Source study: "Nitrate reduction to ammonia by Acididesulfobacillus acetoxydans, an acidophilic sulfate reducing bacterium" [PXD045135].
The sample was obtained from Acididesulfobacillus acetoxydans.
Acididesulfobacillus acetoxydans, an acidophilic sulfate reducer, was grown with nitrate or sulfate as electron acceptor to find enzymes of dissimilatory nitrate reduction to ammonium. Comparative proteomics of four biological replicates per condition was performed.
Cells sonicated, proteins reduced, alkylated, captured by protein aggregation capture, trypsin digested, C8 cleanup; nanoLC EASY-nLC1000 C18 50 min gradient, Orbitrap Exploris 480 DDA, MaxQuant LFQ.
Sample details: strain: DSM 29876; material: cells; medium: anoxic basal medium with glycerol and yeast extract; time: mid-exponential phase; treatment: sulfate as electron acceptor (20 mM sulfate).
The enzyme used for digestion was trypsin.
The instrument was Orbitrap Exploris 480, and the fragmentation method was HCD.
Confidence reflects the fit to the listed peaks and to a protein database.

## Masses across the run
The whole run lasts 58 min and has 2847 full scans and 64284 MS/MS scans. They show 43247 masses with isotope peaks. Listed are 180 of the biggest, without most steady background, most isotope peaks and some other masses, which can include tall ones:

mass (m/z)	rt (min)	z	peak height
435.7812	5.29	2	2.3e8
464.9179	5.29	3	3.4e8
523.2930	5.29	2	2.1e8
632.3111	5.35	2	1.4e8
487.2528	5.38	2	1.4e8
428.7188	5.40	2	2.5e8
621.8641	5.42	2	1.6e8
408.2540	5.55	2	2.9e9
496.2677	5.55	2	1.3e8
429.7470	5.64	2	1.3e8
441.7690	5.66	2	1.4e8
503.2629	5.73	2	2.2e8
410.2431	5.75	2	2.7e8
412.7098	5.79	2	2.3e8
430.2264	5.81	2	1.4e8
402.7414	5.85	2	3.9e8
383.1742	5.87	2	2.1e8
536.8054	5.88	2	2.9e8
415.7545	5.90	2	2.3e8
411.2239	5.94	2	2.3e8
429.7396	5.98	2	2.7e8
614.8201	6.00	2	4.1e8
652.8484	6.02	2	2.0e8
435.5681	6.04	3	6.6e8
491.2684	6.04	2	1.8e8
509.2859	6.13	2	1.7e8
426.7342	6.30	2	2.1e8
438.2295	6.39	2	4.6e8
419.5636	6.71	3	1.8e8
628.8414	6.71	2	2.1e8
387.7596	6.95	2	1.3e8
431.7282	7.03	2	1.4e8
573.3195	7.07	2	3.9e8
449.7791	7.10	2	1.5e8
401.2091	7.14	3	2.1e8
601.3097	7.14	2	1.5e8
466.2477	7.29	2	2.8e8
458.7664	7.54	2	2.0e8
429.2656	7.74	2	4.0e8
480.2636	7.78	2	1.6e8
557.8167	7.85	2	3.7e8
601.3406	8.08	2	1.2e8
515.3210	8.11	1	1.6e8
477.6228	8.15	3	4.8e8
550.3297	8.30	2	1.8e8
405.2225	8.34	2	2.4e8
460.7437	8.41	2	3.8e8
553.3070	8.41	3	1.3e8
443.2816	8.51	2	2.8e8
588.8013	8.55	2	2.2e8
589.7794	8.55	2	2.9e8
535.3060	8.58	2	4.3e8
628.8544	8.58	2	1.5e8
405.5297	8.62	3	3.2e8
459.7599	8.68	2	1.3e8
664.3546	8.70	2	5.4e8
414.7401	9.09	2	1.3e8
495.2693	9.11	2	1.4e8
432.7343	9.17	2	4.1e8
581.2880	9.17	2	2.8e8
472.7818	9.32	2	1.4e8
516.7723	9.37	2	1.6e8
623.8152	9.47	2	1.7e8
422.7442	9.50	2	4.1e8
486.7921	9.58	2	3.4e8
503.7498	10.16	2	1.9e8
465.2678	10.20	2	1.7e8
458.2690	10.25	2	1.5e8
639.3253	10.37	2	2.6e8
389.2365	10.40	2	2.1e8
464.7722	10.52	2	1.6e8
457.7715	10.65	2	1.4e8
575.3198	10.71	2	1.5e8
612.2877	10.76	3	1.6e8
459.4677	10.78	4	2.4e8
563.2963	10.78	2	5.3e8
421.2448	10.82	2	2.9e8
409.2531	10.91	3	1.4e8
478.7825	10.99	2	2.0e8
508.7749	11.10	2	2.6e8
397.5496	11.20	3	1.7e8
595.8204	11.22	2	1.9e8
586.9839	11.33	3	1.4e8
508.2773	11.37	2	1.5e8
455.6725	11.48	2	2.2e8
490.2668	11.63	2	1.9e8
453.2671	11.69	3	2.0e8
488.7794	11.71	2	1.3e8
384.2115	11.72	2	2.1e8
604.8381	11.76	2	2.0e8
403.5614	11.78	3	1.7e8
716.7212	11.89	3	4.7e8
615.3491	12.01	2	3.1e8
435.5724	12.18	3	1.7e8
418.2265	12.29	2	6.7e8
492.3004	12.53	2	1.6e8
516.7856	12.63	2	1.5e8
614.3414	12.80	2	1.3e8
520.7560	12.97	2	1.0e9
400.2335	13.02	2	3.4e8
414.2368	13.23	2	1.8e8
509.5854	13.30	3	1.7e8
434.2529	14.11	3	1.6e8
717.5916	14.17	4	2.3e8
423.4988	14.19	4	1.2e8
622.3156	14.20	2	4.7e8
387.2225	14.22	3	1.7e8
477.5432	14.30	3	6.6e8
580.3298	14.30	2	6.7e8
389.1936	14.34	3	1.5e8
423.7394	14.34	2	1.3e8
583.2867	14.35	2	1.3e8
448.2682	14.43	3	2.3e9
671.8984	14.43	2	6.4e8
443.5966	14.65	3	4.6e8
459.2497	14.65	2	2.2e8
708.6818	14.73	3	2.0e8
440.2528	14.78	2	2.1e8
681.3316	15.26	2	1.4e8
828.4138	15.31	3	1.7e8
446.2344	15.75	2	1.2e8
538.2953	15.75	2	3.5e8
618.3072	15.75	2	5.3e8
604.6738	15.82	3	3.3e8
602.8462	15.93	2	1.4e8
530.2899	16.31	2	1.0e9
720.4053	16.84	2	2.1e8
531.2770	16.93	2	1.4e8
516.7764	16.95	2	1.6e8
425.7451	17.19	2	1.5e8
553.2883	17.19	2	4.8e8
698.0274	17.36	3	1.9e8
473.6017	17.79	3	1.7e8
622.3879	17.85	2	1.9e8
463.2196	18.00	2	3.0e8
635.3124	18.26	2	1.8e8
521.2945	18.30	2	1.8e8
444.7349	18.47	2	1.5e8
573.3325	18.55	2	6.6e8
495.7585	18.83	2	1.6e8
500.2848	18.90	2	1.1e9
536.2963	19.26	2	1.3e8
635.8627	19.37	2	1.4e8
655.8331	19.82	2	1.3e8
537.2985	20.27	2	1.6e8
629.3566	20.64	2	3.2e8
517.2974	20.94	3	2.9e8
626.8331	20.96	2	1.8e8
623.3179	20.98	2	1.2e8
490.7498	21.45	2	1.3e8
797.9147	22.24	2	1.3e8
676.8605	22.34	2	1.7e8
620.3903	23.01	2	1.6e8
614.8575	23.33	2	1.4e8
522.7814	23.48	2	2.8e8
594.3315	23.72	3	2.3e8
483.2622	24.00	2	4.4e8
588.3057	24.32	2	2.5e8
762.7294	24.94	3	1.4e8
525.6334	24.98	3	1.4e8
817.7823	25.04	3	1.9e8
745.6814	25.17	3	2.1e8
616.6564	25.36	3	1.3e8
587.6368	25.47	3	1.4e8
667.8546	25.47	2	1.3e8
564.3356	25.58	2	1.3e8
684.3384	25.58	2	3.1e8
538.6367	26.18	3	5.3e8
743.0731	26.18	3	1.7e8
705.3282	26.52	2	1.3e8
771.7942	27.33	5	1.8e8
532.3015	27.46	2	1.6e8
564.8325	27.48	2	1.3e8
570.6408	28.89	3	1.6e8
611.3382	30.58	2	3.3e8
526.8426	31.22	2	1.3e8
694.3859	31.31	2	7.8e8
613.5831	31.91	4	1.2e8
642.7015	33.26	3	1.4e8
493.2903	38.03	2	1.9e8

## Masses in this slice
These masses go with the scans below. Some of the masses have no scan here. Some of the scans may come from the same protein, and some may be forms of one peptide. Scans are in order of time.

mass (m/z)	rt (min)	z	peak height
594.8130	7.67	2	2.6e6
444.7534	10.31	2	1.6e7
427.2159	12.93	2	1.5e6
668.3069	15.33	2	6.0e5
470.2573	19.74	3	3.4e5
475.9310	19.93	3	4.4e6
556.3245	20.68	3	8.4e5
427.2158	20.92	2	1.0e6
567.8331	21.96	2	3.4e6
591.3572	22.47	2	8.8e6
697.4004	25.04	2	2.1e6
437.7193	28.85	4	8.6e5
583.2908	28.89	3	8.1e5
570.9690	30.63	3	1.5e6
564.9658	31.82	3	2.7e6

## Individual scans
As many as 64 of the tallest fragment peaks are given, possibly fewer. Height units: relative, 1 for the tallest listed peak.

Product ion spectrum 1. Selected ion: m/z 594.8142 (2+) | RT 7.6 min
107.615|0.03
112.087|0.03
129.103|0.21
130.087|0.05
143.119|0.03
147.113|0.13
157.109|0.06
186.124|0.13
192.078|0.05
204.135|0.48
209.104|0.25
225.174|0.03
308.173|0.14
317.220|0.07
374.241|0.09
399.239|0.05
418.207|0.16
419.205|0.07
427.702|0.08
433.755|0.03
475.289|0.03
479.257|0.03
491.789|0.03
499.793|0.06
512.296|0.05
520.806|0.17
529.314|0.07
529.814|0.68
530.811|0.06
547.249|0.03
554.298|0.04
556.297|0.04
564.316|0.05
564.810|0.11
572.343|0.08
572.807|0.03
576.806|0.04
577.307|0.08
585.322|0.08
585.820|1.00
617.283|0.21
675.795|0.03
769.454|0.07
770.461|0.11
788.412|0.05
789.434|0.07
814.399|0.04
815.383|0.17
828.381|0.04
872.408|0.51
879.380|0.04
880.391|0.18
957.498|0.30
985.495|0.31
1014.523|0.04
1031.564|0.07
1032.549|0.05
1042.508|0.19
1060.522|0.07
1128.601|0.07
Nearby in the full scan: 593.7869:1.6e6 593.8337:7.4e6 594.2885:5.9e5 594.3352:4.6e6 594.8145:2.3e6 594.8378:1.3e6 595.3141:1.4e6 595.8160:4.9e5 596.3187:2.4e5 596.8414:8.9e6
Assigned peaks: 112.087: R-NH3 immonium, 129.103: y1-H2O, 130.087: y1-NH3, 147.113: y1, 186.124: y2-H2O, 204.135: y2, 317.220: y3, 374.241: y4, 427.702: b8-H2O 2+, 475.289: y5, 572.343: y6, 617.283: b5, 815.383: b7, 872.408: b8, 957.498: a9, 985.495: b9, 1014.523: a10, 1042.508: b10
Matches:
  RQNMSPTGIGK (0.99)

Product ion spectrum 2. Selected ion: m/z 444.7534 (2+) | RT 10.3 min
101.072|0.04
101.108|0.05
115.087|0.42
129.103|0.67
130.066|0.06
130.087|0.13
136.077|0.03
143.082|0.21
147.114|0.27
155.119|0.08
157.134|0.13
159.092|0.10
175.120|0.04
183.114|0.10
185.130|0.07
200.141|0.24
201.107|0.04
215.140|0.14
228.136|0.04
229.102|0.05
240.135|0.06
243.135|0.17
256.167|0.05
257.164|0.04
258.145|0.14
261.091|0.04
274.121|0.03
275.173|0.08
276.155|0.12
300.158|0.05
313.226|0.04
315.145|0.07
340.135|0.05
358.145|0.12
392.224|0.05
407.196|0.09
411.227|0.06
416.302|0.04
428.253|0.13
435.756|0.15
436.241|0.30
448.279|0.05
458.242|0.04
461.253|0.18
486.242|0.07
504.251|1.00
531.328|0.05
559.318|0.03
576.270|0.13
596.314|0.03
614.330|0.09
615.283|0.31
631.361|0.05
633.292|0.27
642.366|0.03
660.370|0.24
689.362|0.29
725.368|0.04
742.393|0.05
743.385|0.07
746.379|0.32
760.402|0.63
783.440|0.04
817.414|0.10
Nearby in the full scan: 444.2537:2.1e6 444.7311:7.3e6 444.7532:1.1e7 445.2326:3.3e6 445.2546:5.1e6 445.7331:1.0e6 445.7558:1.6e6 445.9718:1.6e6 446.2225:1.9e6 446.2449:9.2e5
Assigned peaks: 101.072: Q immonium, 101.108: a1, 129.103: y1-H2O, 130.087: y1-NH3, 147.114: y1, 159.092: W immonium, 183.114: b2-NH3, 200.141: b2, 257.164: y2-H2O, 258.145: y2-NH3, 275.173: y2, 300.158: internal ALD, 313.226: b3, 411.227: b4-NH3, 428.253: b4, 436.241: prec-NH3 2+, 461.253: y3, 614.330: b5, 689.362: y5, 725.368: b6-NH3, 742.393: b6, 760.402: y6
Matches:
  KALDWQK (0.99)
Probably co-isolated: AAIEPMEK (2+), giving 143.082: b2, 256.167: b3, 276.155: y2, 407.196: y3, 504.251: y4, 633.292: y5, 746.379: y6, 817.414: y7

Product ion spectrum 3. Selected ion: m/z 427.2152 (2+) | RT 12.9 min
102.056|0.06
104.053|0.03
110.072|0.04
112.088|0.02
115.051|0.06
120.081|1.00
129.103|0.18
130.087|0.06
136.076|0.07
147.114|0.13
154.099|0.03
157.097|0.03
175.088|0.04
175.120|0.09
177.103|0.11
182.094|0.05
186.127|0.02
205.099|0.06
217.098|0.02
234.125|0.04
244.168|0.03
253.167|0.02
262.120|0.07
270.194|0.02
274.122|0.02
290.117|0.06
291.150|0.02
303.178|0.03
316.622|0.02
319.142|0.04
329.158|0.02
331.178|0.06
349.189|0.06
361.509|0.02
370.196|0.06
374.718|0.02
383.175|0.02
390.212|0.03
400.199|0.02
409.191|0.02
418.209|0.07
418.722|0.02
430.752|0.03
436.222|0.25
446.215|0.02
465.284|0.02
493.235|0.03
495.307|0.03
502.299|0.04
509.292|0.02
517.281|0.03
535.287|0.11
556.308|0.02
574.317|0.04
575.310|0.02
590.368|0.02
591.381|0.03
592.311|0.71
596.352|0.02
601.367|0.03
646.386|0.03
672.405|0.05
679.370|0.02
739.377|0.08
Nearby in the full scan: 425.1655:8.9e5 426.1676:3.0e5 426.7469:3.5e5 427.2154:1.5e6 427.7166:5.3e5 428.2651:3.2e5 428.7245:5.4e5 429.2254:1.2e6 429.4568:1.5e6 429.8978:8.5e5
Assigned peaks: 115.051: b2, 120.081: F immonium, 129.103: y1-H2O, 130.087: y1-NH3, 147.114: y1, 157.097: internal GV, 177.103: internal GF-CO, 205.099: internal GF, 234.125: a3, 262.120: b3, 290.117: internal SW(ox), 319.142: b4, 331.178: y2-H2O, 349.189: y2, 370.196: y6 2+, 400.199: b5-H2O, 418.209: b5, 436.222: y3, 517.281: y4-H2O, 535.287: y4, 592.311: y5, 739.377: y6
Matches:
  GGFGVSW(ox)K (0.90)

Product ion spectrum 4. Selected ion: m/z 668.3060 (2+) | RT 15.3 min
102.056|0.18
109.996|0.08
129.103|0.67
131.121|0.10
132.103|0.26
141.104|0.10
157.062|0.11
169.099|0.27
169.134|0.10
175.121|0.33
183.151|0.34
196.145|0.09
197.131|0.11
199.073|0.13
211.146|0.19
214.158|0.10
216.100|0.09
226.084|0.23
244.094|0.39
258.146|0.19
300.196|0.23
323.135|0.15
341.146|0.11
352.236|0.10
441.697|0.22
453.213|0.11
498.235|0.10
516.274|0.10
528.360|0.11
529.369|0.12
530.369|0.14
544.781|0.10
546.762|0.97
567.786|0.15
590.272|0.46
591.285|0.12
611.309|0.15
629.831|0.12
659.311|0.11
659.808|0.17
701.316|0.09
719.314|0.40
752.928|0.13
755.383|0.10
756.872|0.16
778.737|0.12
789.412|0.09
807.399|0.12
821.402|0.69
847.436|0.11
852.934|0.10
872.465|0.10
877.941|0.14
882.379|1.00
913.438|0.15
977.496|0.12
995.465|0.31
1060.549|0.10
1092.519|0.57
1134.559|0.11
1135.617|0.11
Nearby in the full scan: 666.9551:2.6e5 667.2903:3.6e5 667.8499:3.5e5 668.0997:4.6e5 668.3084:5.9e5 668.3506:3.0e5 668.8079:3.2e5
Assigned peaks: 102.056: a1, 175.121: y1, 183.151: internal PL-CO, 211.146: internal PL, 216.100: a2, 226.084: b2-H2O, 244.094: b2, 323.135: b3-H2O, 341.146: b3, 441.697: y6 2+, 453.213: y3, 498.235: y7 2+, 546.762: y8 2+, 590.272: y4, 719.314: y5, 882.379: y6, 995.465: y7, 1092.519: y8
Matches:
  ENPLYEHYDR (0.99)

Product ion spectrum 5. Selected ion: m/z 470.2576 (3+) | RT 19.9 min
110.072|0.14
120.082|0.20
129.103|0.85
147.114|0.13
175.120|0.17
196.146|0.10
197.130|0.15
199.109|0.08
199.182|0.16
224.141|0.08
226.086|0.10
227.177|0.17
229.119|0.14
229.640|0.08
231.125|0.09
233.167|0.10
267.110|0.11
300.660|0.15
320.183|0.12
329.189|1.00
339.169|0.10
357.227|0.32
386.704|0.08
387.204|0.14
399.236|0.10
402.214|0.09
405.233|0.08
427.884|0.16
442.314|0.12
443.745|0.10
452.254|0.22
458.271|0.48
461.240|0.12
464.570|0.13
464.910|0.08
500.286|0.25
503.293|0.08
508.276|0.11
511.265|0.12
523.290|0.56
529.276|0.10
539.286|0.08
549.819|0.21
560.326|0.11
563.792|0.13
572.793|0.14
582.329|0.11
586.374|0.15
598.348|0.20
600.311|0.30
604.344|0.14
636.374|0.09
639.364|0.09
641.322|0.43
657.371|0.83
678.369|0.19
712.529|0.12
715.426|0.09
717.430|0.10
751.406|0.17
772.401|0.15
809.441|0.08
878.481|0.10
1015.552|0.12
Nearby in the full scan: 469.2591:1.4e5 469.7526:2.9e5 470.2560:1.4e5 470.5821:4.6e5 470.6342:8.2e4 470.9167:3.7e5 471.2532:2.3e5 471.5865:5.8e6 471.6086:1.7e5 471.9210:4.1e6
Assigned peaks: 129.103: y1-H2O, 147.114: y1, 197.130: a2, 320.183: y6-H2O 2+, 329.189: y6 2+, 386.704: y7 2+, 503.293: y4, 511.265: internal PGRAE, 560.326: y5, 639.364: y6-H2O, 657.371: y6, 772.401: y7
Matches:
  (pyro)-QIDLAIDPGRAEK (0.90)

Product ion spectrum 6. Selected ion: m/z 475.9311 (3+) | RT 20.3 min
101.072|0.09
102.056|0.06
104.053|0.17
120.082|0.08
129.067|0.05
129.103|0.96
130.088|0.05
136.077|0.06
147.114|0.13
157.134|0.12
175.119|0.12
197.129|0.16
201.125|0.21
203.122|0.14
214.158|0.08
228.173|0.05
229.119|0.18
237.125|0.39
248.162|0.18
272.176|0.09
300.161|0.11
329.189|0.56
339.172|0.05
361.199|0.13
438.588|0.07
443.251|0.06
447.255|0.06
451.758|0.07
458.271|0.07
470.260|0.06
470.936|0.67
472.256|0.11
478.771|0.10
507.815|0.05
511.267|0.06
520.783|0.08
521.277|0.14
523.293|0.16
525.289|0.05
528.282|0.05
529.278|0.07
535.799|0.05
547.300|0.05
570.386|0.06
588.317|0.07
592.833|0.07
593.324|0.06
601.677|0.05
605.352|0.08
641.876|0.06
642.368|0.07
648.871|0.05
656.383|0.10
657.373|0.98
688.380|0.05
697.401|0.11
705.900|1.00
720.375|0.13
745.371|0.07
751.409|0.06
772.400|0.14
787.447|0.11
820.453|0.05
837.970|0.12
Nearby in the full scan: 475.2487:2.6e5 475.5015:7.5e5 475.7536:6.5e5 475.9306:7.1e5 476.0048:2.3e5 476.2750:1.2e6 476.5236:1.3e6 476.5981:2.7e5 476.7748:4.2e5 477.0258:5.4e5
Against scan 5, this peptide measures about 17.02 Da heavier. Recurring here: that scan's y1, y6, y6 2+ and y7.
Assigned peaks: 101.072: a1, 102.056: E immonium, 129.103: y1-H2O, 130.088: y1-NH3, 147.114: y1, 214.158: a2, 329.189: y6 2+, 339.172: b3-H2O, 443.251: y8 2+, 470.260: b4, 478.771: y9 2+, 511.267: internal PGRAE, 523.293: b5-H2O, 657.373: y6, 751.409: b7-H2O, 772.400: y7
Matches:
  QIDLAIDPGRAEK (0.90)

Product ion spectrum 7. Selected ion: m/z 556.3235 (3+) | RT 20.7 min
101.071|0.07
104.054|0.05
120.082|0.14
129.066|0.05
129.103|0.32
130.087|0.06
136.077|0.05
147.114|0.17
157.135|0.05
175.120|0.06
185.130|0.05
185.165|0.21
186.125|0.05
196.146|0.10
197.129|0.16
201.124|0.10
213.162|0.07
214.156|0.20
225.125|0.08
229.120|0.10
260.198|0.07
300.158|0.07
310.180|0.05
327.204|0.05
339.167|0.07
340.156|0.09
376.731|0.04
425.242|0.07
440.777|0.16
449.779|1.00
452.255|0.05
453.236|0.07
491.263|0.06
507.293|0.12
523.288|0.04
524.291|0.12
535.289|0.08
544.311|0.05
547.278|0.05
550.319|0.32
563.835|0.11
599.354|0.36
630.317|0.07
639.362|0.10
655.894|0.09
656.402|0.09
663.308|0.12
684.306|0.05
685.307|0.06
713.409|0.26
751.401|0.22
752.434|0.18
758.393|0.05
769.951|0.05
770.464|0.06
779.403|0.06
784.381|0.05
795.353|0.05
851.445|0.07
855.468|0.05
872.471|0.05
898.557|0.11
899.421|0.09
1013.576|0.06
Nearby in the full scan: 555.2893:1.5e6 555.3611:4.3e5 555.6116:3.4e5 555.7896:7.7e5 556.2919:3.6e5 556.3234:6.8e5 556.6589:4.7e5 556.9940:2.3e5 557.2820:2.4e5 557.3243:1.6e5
Compared with scan 6, this peptide measures about 241.18 Da heavier. Shared peaks include that scan's y1. Moved by the same mass, divided by the ion's charge: scan 6's y6 to 898.557 (y8 here), y6 2+ to 449.779 (y8 2+ here), y7 to 1013.576 (y9 here), y8 2+ to 563.835 (y10 2+ here), y9 2+ to 599.354 (y11 2+ here).
Assigned peaks: 101.071: a1, 129.103: y1-H2O, 130.087: y1-NH3, 147.114: y1, 157.135: internal LA-CO, 185.130: internal LA, 201.124: internal ID-CO, 214.156: a2, 225.125: b2-NH3, 229.120: internal ID, 260.198: y2, 300.158: internal DLA, 339.167: b3-H2O, 440.777: y8-H2O 2+, 449.779: y8 2+, 452.255: b4-H2O, 453.236: b4-NH3, 507.293: y9 2+, 523.288: b5-H2O, 550.319: prec-H2O 3+, 563.835: y10 2+, 599.354: y11 2+, 639.362: internal PGRAEK, 655.894: y12 2+, 656.402: y12 2+ M+1, 713.409: y13 2+, 751.401: b7-H2O, 769.951: y14 2+, 898.557: y8, 1013.576: y9
Matches:
  QIDLAIDPGRAEKIK (0.99)

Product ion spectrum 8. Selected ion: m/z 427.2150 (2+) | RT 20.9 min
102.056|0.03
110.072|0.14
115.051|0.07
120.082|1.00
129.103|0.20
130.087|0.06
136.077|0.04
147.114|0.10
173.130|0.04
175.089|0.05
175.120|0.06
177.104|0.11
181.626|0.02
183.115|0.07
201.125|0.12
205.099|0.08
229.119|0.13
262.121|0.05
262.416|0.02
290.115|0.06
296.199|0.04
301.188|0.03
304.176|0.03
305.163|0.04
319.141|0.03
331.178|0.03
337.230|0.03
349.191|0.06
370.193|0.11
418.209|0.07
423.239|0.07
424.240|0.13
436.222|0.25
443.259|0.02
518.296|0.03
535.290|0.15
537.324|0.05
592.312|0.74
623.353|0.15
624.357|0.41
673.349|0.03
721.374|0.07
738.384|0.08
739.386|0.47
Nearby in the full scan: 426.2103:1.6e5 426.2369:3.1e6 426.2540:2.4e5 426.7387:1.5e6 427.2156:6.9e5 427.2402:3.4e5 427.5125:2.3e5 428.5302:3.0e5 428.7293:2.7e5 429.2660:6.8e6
Same precursor as scan 3, but 8 min later. Recurring here: scan 3's b5, y1, y2, y3, y4, y5, y6 and y6 2+.
Assigned peaks: 115.051: b2, 120.082: F immonium, 129.103: y1-H2O, 130.087: y1-NH3, 147.114: y1, 177.104: internal GF-CO, 205.099: internal GF, 262.121: b3, 290.115: internal SW(ox), 319.141: b4, 331.178: y2-H2O, 349.191: y2, 370.193: y6 2+, 418.209: b5, 436.222: y3, 535.290: y4, 592.312: y5, 721.374: y6-H2O, 739.386: y6
Matches:
  GGFGVSW(ox)K (0.90)

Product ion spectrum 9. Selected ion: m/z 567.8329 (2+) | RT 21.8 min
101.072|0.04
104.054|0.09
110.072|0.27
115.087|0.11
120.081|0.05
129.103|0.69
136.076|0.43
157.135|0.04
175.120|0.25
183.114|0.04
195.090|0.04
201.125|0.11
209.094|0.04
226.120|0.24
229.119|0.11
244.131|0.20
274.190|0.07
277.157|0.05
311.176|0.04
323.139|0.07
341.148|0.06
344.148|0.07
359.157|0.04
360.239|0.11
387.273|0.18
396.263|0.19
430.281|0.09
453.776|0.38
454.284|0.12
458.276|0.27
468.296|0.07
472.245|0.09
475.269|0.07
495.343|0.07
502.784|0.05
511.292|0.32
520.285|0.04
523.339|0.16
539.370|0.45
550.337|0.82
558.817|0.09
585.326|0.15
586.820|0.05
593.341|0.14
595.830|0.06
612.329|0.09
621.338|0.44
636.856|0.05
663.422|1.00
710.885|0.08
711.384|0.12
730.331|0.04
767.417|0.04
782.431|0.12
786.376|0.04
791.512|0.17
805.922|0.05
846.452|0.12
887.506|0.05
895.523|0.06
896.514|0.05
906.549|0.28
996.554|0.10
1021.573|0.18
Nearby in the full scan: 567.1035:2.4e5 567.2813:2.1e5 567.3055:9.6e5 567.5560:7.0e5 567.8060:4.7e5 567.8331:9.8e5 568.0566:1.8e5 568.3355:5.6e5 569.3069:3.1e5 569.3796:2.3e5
Assigned peaks: 136.076: Y immonium, 175.120: y1, 201.125: a2, 229.119: b2, 244.131: internal DK, 274.190: y2, 277.157: internal LY, 344.148: b3, 359.157: internal DDK, 387.273: y3, 396.263: y6 2+, 453.776: y7 2+, 472.245: b4, 511.292: y8 2+, 550.337: y4, 585.326: b5, 663.422: y5, 791.512: y6, 906.549: y7, 1021.573: y8
Matches:
  LDDKLYLVR (0.99)
Probably co-isolated: RSTIYPQMVGHTIAVHDGRK (4+), giving 360.239: y3, 458.276: b4, 612.329: y5, 621.338: b5, 782.431: y7, 846.452: b7

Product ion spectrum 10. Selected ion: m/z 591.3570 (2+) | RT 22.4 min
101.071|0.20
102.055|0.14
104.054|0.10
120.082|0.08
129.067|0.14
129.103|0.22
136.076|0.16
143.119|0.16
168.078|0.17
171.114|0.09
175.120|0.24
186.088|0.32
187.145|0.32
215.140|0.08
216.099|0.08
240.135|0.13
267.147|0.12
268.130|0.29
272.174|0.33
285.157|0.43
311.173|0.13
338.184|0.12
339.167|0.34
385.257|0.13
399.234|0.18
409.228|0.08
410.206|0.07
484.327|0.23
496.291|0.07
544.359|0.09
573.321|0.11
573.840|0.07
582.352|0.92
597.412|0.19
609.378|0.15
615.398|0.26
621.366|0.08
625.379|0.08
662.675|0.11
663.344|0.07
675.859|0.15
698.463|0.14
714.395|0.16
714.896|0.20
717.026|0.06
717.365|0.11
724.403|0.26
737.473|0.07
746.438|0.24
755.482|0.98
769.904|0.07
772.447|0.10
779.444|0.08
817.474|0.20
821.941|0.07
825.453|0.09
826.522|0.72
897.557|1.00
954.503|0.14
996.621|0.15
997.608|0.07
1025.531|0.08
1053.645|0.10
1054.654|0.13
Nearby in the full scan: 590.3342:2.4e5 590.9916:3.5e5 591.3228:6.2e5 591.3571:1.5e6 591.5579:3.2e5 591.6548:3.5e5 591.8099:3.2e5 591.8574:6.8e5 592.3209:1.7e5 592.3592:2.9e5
Assigned peaks: 101.071: a1, 129.067: internal AG, 143.119: internal VA-CO, 168.078: b2-H2O, 171.114: internal VA, 175.120: y1, 186.088: b2, 187.145: internal TI-CO, 215.140: internal TI, 267.147: b3-H2O, 268.130: b3-NH3, 272.174: y2, 285.157: b3, 338.184: b4-H2O, 339.167: b4-NH3, 385.257: y3, 410.206: b5-NH3, 484.327: y4, 582.352: prec-H2O 2+, 597.412: y5, 698.463: y6, 737.473: y7-H2O, 755.482: y7, 779.444: b9-H2O, 826.522: y8, 897.557: y9, 996.621: y10, 1053.645: y11, 1054.654: y11 M+1
Matches:
  QGVAAGTIVIPR (0.99)
Probably co-isolated: RIEPLDTEAMAQIRK (3+), giving 496.291: b4, 544.359: y4, 609.378: b5, 615.398: y5, 724.403: b6, 746.438: y6, 817.474: y7, 825.453: b7, 1025.531: b9

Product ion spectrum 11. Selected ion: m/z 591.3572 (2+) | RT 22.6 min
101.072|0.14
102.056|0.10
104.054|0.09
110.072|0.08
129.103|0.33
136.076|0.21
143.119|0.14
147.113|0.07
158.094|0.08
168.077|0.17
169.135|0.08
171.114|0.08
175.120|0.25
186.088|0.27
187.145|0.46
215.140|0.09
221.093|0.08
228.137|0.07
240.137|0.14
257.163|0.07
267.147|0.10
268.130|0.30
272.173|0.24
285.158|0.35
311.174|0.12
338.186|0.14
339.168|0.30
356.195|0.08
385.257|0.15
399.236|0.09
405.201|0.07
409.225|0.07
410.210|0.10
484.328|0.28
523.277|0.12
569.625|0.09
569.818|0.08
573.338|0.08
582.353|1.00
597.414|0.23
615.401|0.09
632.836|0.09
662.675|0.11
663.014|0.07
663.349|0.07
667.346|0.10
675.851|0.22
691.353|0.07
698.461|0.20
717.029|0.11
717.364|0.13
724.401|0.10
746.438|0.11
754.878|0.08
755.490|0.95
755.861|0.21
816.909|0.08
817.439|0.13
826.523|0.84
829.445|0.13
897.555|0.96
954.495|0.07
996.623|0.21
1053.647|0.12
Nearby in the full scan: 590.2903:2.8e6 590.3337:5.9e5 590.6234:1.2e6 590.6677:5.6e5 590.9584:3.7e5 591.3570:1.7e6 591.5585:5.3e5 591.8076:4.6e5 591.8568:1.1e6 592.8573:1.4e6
Same precursor as scan 10 and at about the same time. The peaks in common include that scan's y4, y5, y6, y7, y8, y9, y10 and y11.
Assigned peaks: 101.072: a1, 143.119: internal VA-CO, 158.094: a2, 168.077: b2-H2O, 171.114: internal VA, 175.120: y1, 186.088: b2, 187.145: internal TI-CO, 215.140: internal TI, 228.137: internal GVA, 257.163: a3, 267.147: b3-H2O, 268.130: b3-NH3, 272.173: y2, 285.158: b3, 338.186: b4-H2O, 339.168: b4-NH3, 356.195: b4, 385.257: y3, 409.225: b5-H2O, 410.210: b5-NH3, 484.328: y4, 582.353: prec-H2O 2+, 597.414: y5, 698.461: y6, 755.490: y7, 826.523: y8, 897.555: y9, 996.623: y10, 1053.647: y11
Matches:
  QGVAAGTIVIPR (0.99)
Probably co-isolated: RIEPLDTEAMAQIRK (3+), giving 147.113: y1, 399.236: b3, 615.401: y5, 724.401: b6, 746.438: y6, 954.495: b8

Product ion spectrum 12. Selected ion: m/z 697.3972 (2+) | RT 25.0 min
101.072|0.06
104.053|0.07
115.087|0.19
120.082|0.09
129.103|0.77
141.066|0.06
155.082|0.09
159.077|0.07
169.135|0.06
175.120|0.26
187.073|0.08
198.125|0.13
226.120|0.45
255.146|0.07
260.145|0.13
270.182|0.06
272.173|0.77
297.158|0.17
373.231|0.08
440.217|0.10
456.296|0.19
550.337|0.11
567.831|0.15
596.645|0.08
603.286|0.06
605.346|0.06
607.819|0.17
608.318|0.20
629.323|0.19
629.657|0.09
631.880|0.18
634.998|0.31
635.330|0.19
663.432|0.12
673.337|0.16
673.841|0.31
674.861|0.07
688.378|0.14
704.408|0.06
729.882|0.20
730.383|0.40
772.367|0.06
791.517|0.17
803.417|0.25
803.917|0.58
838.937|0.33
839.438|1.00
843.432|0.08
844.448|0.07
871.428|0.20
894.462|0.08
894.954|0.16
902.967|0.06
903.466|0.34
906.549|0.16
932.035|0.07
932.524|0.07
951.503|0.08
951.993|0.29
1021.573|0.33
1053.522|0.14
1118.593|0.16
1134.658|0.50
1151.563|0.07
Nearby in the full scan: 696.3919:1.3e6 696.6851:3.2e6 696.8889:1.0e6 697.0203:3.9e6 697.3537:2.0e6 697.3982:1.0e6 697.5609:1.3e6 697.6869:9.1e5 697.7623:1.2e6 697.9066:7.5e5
Against scan 9, this peptide measures about 259.13 Da heavier. The peaks in common include that scan's y1, y4, y6, y7 and y8. Shifted by that mass: scan 9's b3 to 603.286 (b5 here).
Assigned peaks: 104.053: M immonium, 175.120: y1, 260.145: b2, 373.231: b3, 550.337: y4, 567.831: y9 2+, 603.286: b5, 631.880: y10 2+, 791.517: y6, 906.549: y7, 1021.573: y8, 1134.658: y9
Matches:
  MKLDDKLYLVR (0.90)

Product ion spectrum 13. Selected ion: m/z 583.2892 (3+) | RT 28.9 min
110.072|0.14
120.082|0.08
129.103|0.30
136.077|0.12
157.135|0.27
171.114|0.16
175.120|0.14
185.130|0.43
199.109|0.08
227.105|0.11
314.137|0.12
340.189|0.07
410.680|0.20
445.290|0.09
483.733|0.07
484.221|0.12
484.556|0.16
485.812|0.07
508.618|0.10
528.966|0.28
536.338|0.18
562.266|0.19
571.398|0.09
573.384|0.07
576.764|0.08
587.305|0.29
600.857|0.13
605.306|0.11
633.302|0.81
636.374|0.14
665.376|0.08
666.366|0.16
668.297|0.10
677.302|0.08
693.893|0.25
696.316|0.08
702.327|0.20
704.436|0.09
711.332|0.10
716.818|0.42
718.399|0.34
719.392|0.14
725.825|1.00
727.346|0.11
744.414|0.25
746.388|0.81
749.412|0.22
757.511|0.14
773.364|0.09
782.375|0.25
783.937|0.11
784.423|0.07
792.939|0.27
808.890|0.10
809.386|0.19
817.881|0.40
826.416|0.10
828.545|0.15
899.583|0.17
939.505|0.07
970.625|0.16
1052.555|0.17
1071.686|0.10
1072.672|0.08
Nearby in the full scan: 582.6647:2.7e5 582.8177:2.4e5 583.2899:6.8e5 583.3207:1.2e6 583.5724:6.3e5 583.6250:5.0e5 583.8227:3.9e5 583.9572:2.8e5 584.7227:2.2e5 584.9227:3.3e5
Assigned peaks: 110.072: H immonium, 120.082: F immonium, 157.135: a2, 175.120: y1, 185.130: b2, 484.221: y13 3+, 484.556: y13 3+ M+1, 576.764: y10 2+, 587.305: y5, 668.297: y12-H2O 2+, 677.302: y12 2+, 702.327: y6, 716.818: y13-H2O 2+, 725.825: y13 2+, 773.364: y14-H2O 2+, 782.375: y14 2+, 808.890: y15-H2O 2+, 809.386: y15-NH3 2+, 817.881: y15 2+
Matches:
  IAIPSNGELLDAHFGR + a calcium ion in place of two protons (+37.947 Da) (site open) (0.90)

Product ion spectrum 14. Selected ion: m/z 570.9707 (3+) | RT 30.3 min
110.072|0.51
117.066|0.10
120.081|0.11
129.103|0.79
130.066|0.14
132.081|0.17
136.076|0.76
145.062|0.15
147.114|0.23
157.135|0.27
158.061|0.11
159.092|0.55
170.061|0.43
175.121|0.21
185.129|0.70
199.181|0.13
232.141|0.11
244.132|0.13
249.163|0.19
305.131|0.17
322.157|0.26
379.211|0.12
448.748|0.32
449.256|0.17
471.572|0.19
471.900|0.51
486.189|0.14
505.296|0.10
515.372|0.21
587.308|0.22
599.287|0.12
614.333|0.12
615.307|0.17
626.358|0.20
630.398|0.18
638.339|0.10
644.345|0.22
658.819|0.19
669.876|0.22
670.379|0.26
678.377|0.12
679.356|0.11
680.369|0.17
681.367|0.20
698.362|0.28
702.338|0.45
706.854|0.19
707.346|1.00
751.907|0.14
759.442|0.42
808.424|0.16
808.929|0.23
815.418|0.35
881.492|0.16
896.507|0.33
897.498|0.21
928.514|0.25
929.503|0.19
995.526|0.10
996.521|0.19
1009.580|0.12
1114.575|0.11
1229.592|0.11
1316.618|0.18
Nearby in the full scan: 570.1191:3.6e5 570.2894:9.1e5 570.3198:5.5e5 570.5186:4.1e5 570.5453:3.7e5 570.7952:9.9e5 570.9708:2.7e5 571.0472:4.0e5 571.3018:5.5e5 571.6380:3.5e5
Compared with scan 13, the neutral mass is about 36.96 Da lighter. Shared peaks include that scan's b2, y1, y5 and y6. Shifted by that mass, divided by the ion's charge: scan 13's y12 2+ to 658.819, y13 2+ to 707.346, y13 3+ to 471.900.
Assigned peaks: 110.072: H immonium, 120.081: F immonium, 157.135: a2, 175.121: y1, 185.129: b2, 232.141: y2, 379.211: y3, 471.900: y13 3+, 486.189: internal PSN(deam)GE, 587.308: y5, 615.307: y11 2+, 658.819: y12 2+, 702.338: y6, 707.346: y13 2+, 815.418: y7, 928.514: y8, 1009.580: b10, 1114.575: y10, 1229.592: y11, 1316.618: y12
Matches:
  IAIPSN(deam)GELLDAHFGR (0.99)

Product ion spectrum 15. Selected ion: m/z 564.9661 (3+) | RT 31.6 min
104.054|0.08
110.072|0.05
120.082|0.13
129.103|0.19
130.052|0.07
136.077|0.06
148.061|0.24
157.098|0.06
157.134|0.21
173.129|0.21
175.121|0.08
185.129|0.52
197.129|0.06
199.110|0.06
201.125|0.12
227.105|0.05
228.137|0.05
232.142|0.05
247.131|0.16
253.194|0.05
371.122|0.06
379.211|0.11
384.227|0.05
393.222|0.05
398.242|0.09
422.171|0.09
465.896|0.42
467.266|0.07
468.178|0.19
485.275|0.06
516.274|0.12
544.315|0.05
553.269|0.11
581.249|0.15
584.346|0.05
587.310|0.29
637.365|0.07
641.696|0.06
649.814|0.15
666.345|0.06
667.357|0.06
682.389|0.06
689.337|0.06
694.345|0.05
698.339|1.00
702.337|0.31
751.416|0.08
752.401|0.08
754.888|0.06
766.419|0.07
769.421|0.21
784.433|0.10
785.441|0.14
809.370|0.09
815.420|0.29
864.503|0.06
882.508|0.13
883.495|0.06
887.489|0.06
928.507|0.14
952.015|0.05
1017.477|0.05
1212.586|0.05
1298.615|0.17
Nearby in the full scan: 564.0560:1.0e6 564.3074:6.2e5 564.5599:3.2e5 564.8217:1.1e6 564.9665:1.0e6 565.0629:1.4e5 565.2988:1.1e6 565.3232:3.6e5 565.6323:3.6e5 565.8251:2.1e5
Against scan 14, this peptide measures about 18.01 Da lighter. The peaks in common include scan 14's b2, y1, y2, y3, y5, y6, y7 and y8. Moved by the same mass, divided by the ion's charge: scan 14's y12 to 1298.615, y12 2+ to 649.814, y13 2+ to 698.339, y13 3+ to 465.896.
Assigned peaks: 110.072: H immonium, 120.082: F immonium, 157.134: a2, 175.121: y1, 185.129: b2, 232.142: y2, 371.122: internal SN(-nh3)GE, 379.211: y3, 465.896: y13 3+, 468.178: internal PSN(-nh3)GE, 516.274: y4, 587.310: y5, 649.814: y12 2+, 689.337: y13-H2O 2+, 698.339: y13 2+, 702.337: y6, 754.888: y14 2+, 815.420: y7, 928.507: y8, 1298.615: y12
Matches:
  IAIPSN(-nh3)GELLDAHFGR (0.70)
  something unlisted (0.30)

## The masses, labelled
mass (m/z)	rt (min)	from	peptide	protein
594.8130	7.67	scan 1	RQNMSPTGIGK	Phosphomethylpyrimidine synthase (A0A8S0WLQ3)
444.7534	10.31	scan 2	KALDWQK	Phosphomethylpyrimidine synthase (A0A8S0WLQ3)
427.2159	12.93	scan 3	GGFGVSW(ox)K	Ferredoxin-like protein (A0A8S0WPF0)
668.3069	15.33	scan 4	ENPLYEHYDR	Phosphomethylpyrimidine synthase (A0A8S0WLQ3)
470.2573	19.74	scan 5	(pyro)-QIDLAIDPGRAEK	Phosphomethylpyrimidine synthase (A0A8S0WLQ3)
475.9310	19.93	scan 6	QIDLAIDPGRAEK	Phosphomethylpyrimidine synthase (A0A8S0WLQ3)
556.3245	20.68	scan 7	QIDLAIDPGRAEKIK	Phosphomethylpyrimidine synthase (A0A8S0WLQ3)
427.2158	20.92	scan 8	GGFGVSW(ox)K	Ferredoxin-like protein (A0A8S0WPF0)
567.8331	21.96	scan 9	LDDKLYLVR	Ferredoxin-like protein (A0A8S0WPF0)
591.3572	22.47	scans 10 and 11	QGVAAGTIVIPR	Phosphomethylpyrimidine synthase (A0A8S0WLQ3)
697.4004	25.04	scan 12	MKLDDKLYLVR	Ferredoxin-like protein (A0A8S0WPF0)
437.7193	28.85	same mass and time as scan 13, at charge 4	IAIPSNGELLDAHFGR plus a calcium ion in place of two protons (+37.947 Da), site not determined	Dinitrogenase iron-molybdenum cofactor (A0A8S0Y279)
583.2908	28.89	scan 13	IAIPSNGELLDAHFGR + a calcium ion in place of two protons (+37.947 Da) (site open)	Dinitrogenase iron-molybdenum cofactor (A0A8S0Y279)
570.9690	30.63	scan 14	IAIPSN(deam)GELLDAHFGR	Dinitrogenase iron-molybdenum cofactor (A0A8S0Y279)
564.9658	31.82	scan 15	IAIPSN(-nh3)GELLDAHFGR (uncertain)	Dinitrogenase iron-molybdenum cofactor (A0A8S0Y279), if the peptide is right

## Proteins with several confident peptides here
- Scans 1, 2, 4, 5, 6, 7, 10 and 11: 6 peptides of Phosphomethylpyrimidine synthase (DEACI_0774, A0A8S0WLQ3). These scans cover residues 32-43, 47-57, 201-210 and 377-398 of its 432 residues.
- Scans 3, 8, 9 and 12: 3 peptides of Ferredoxin-like protein (DEACI_2544, A0A8S0WPF0). These scans cover residues 1-11 and 83-90 of its 92 residues.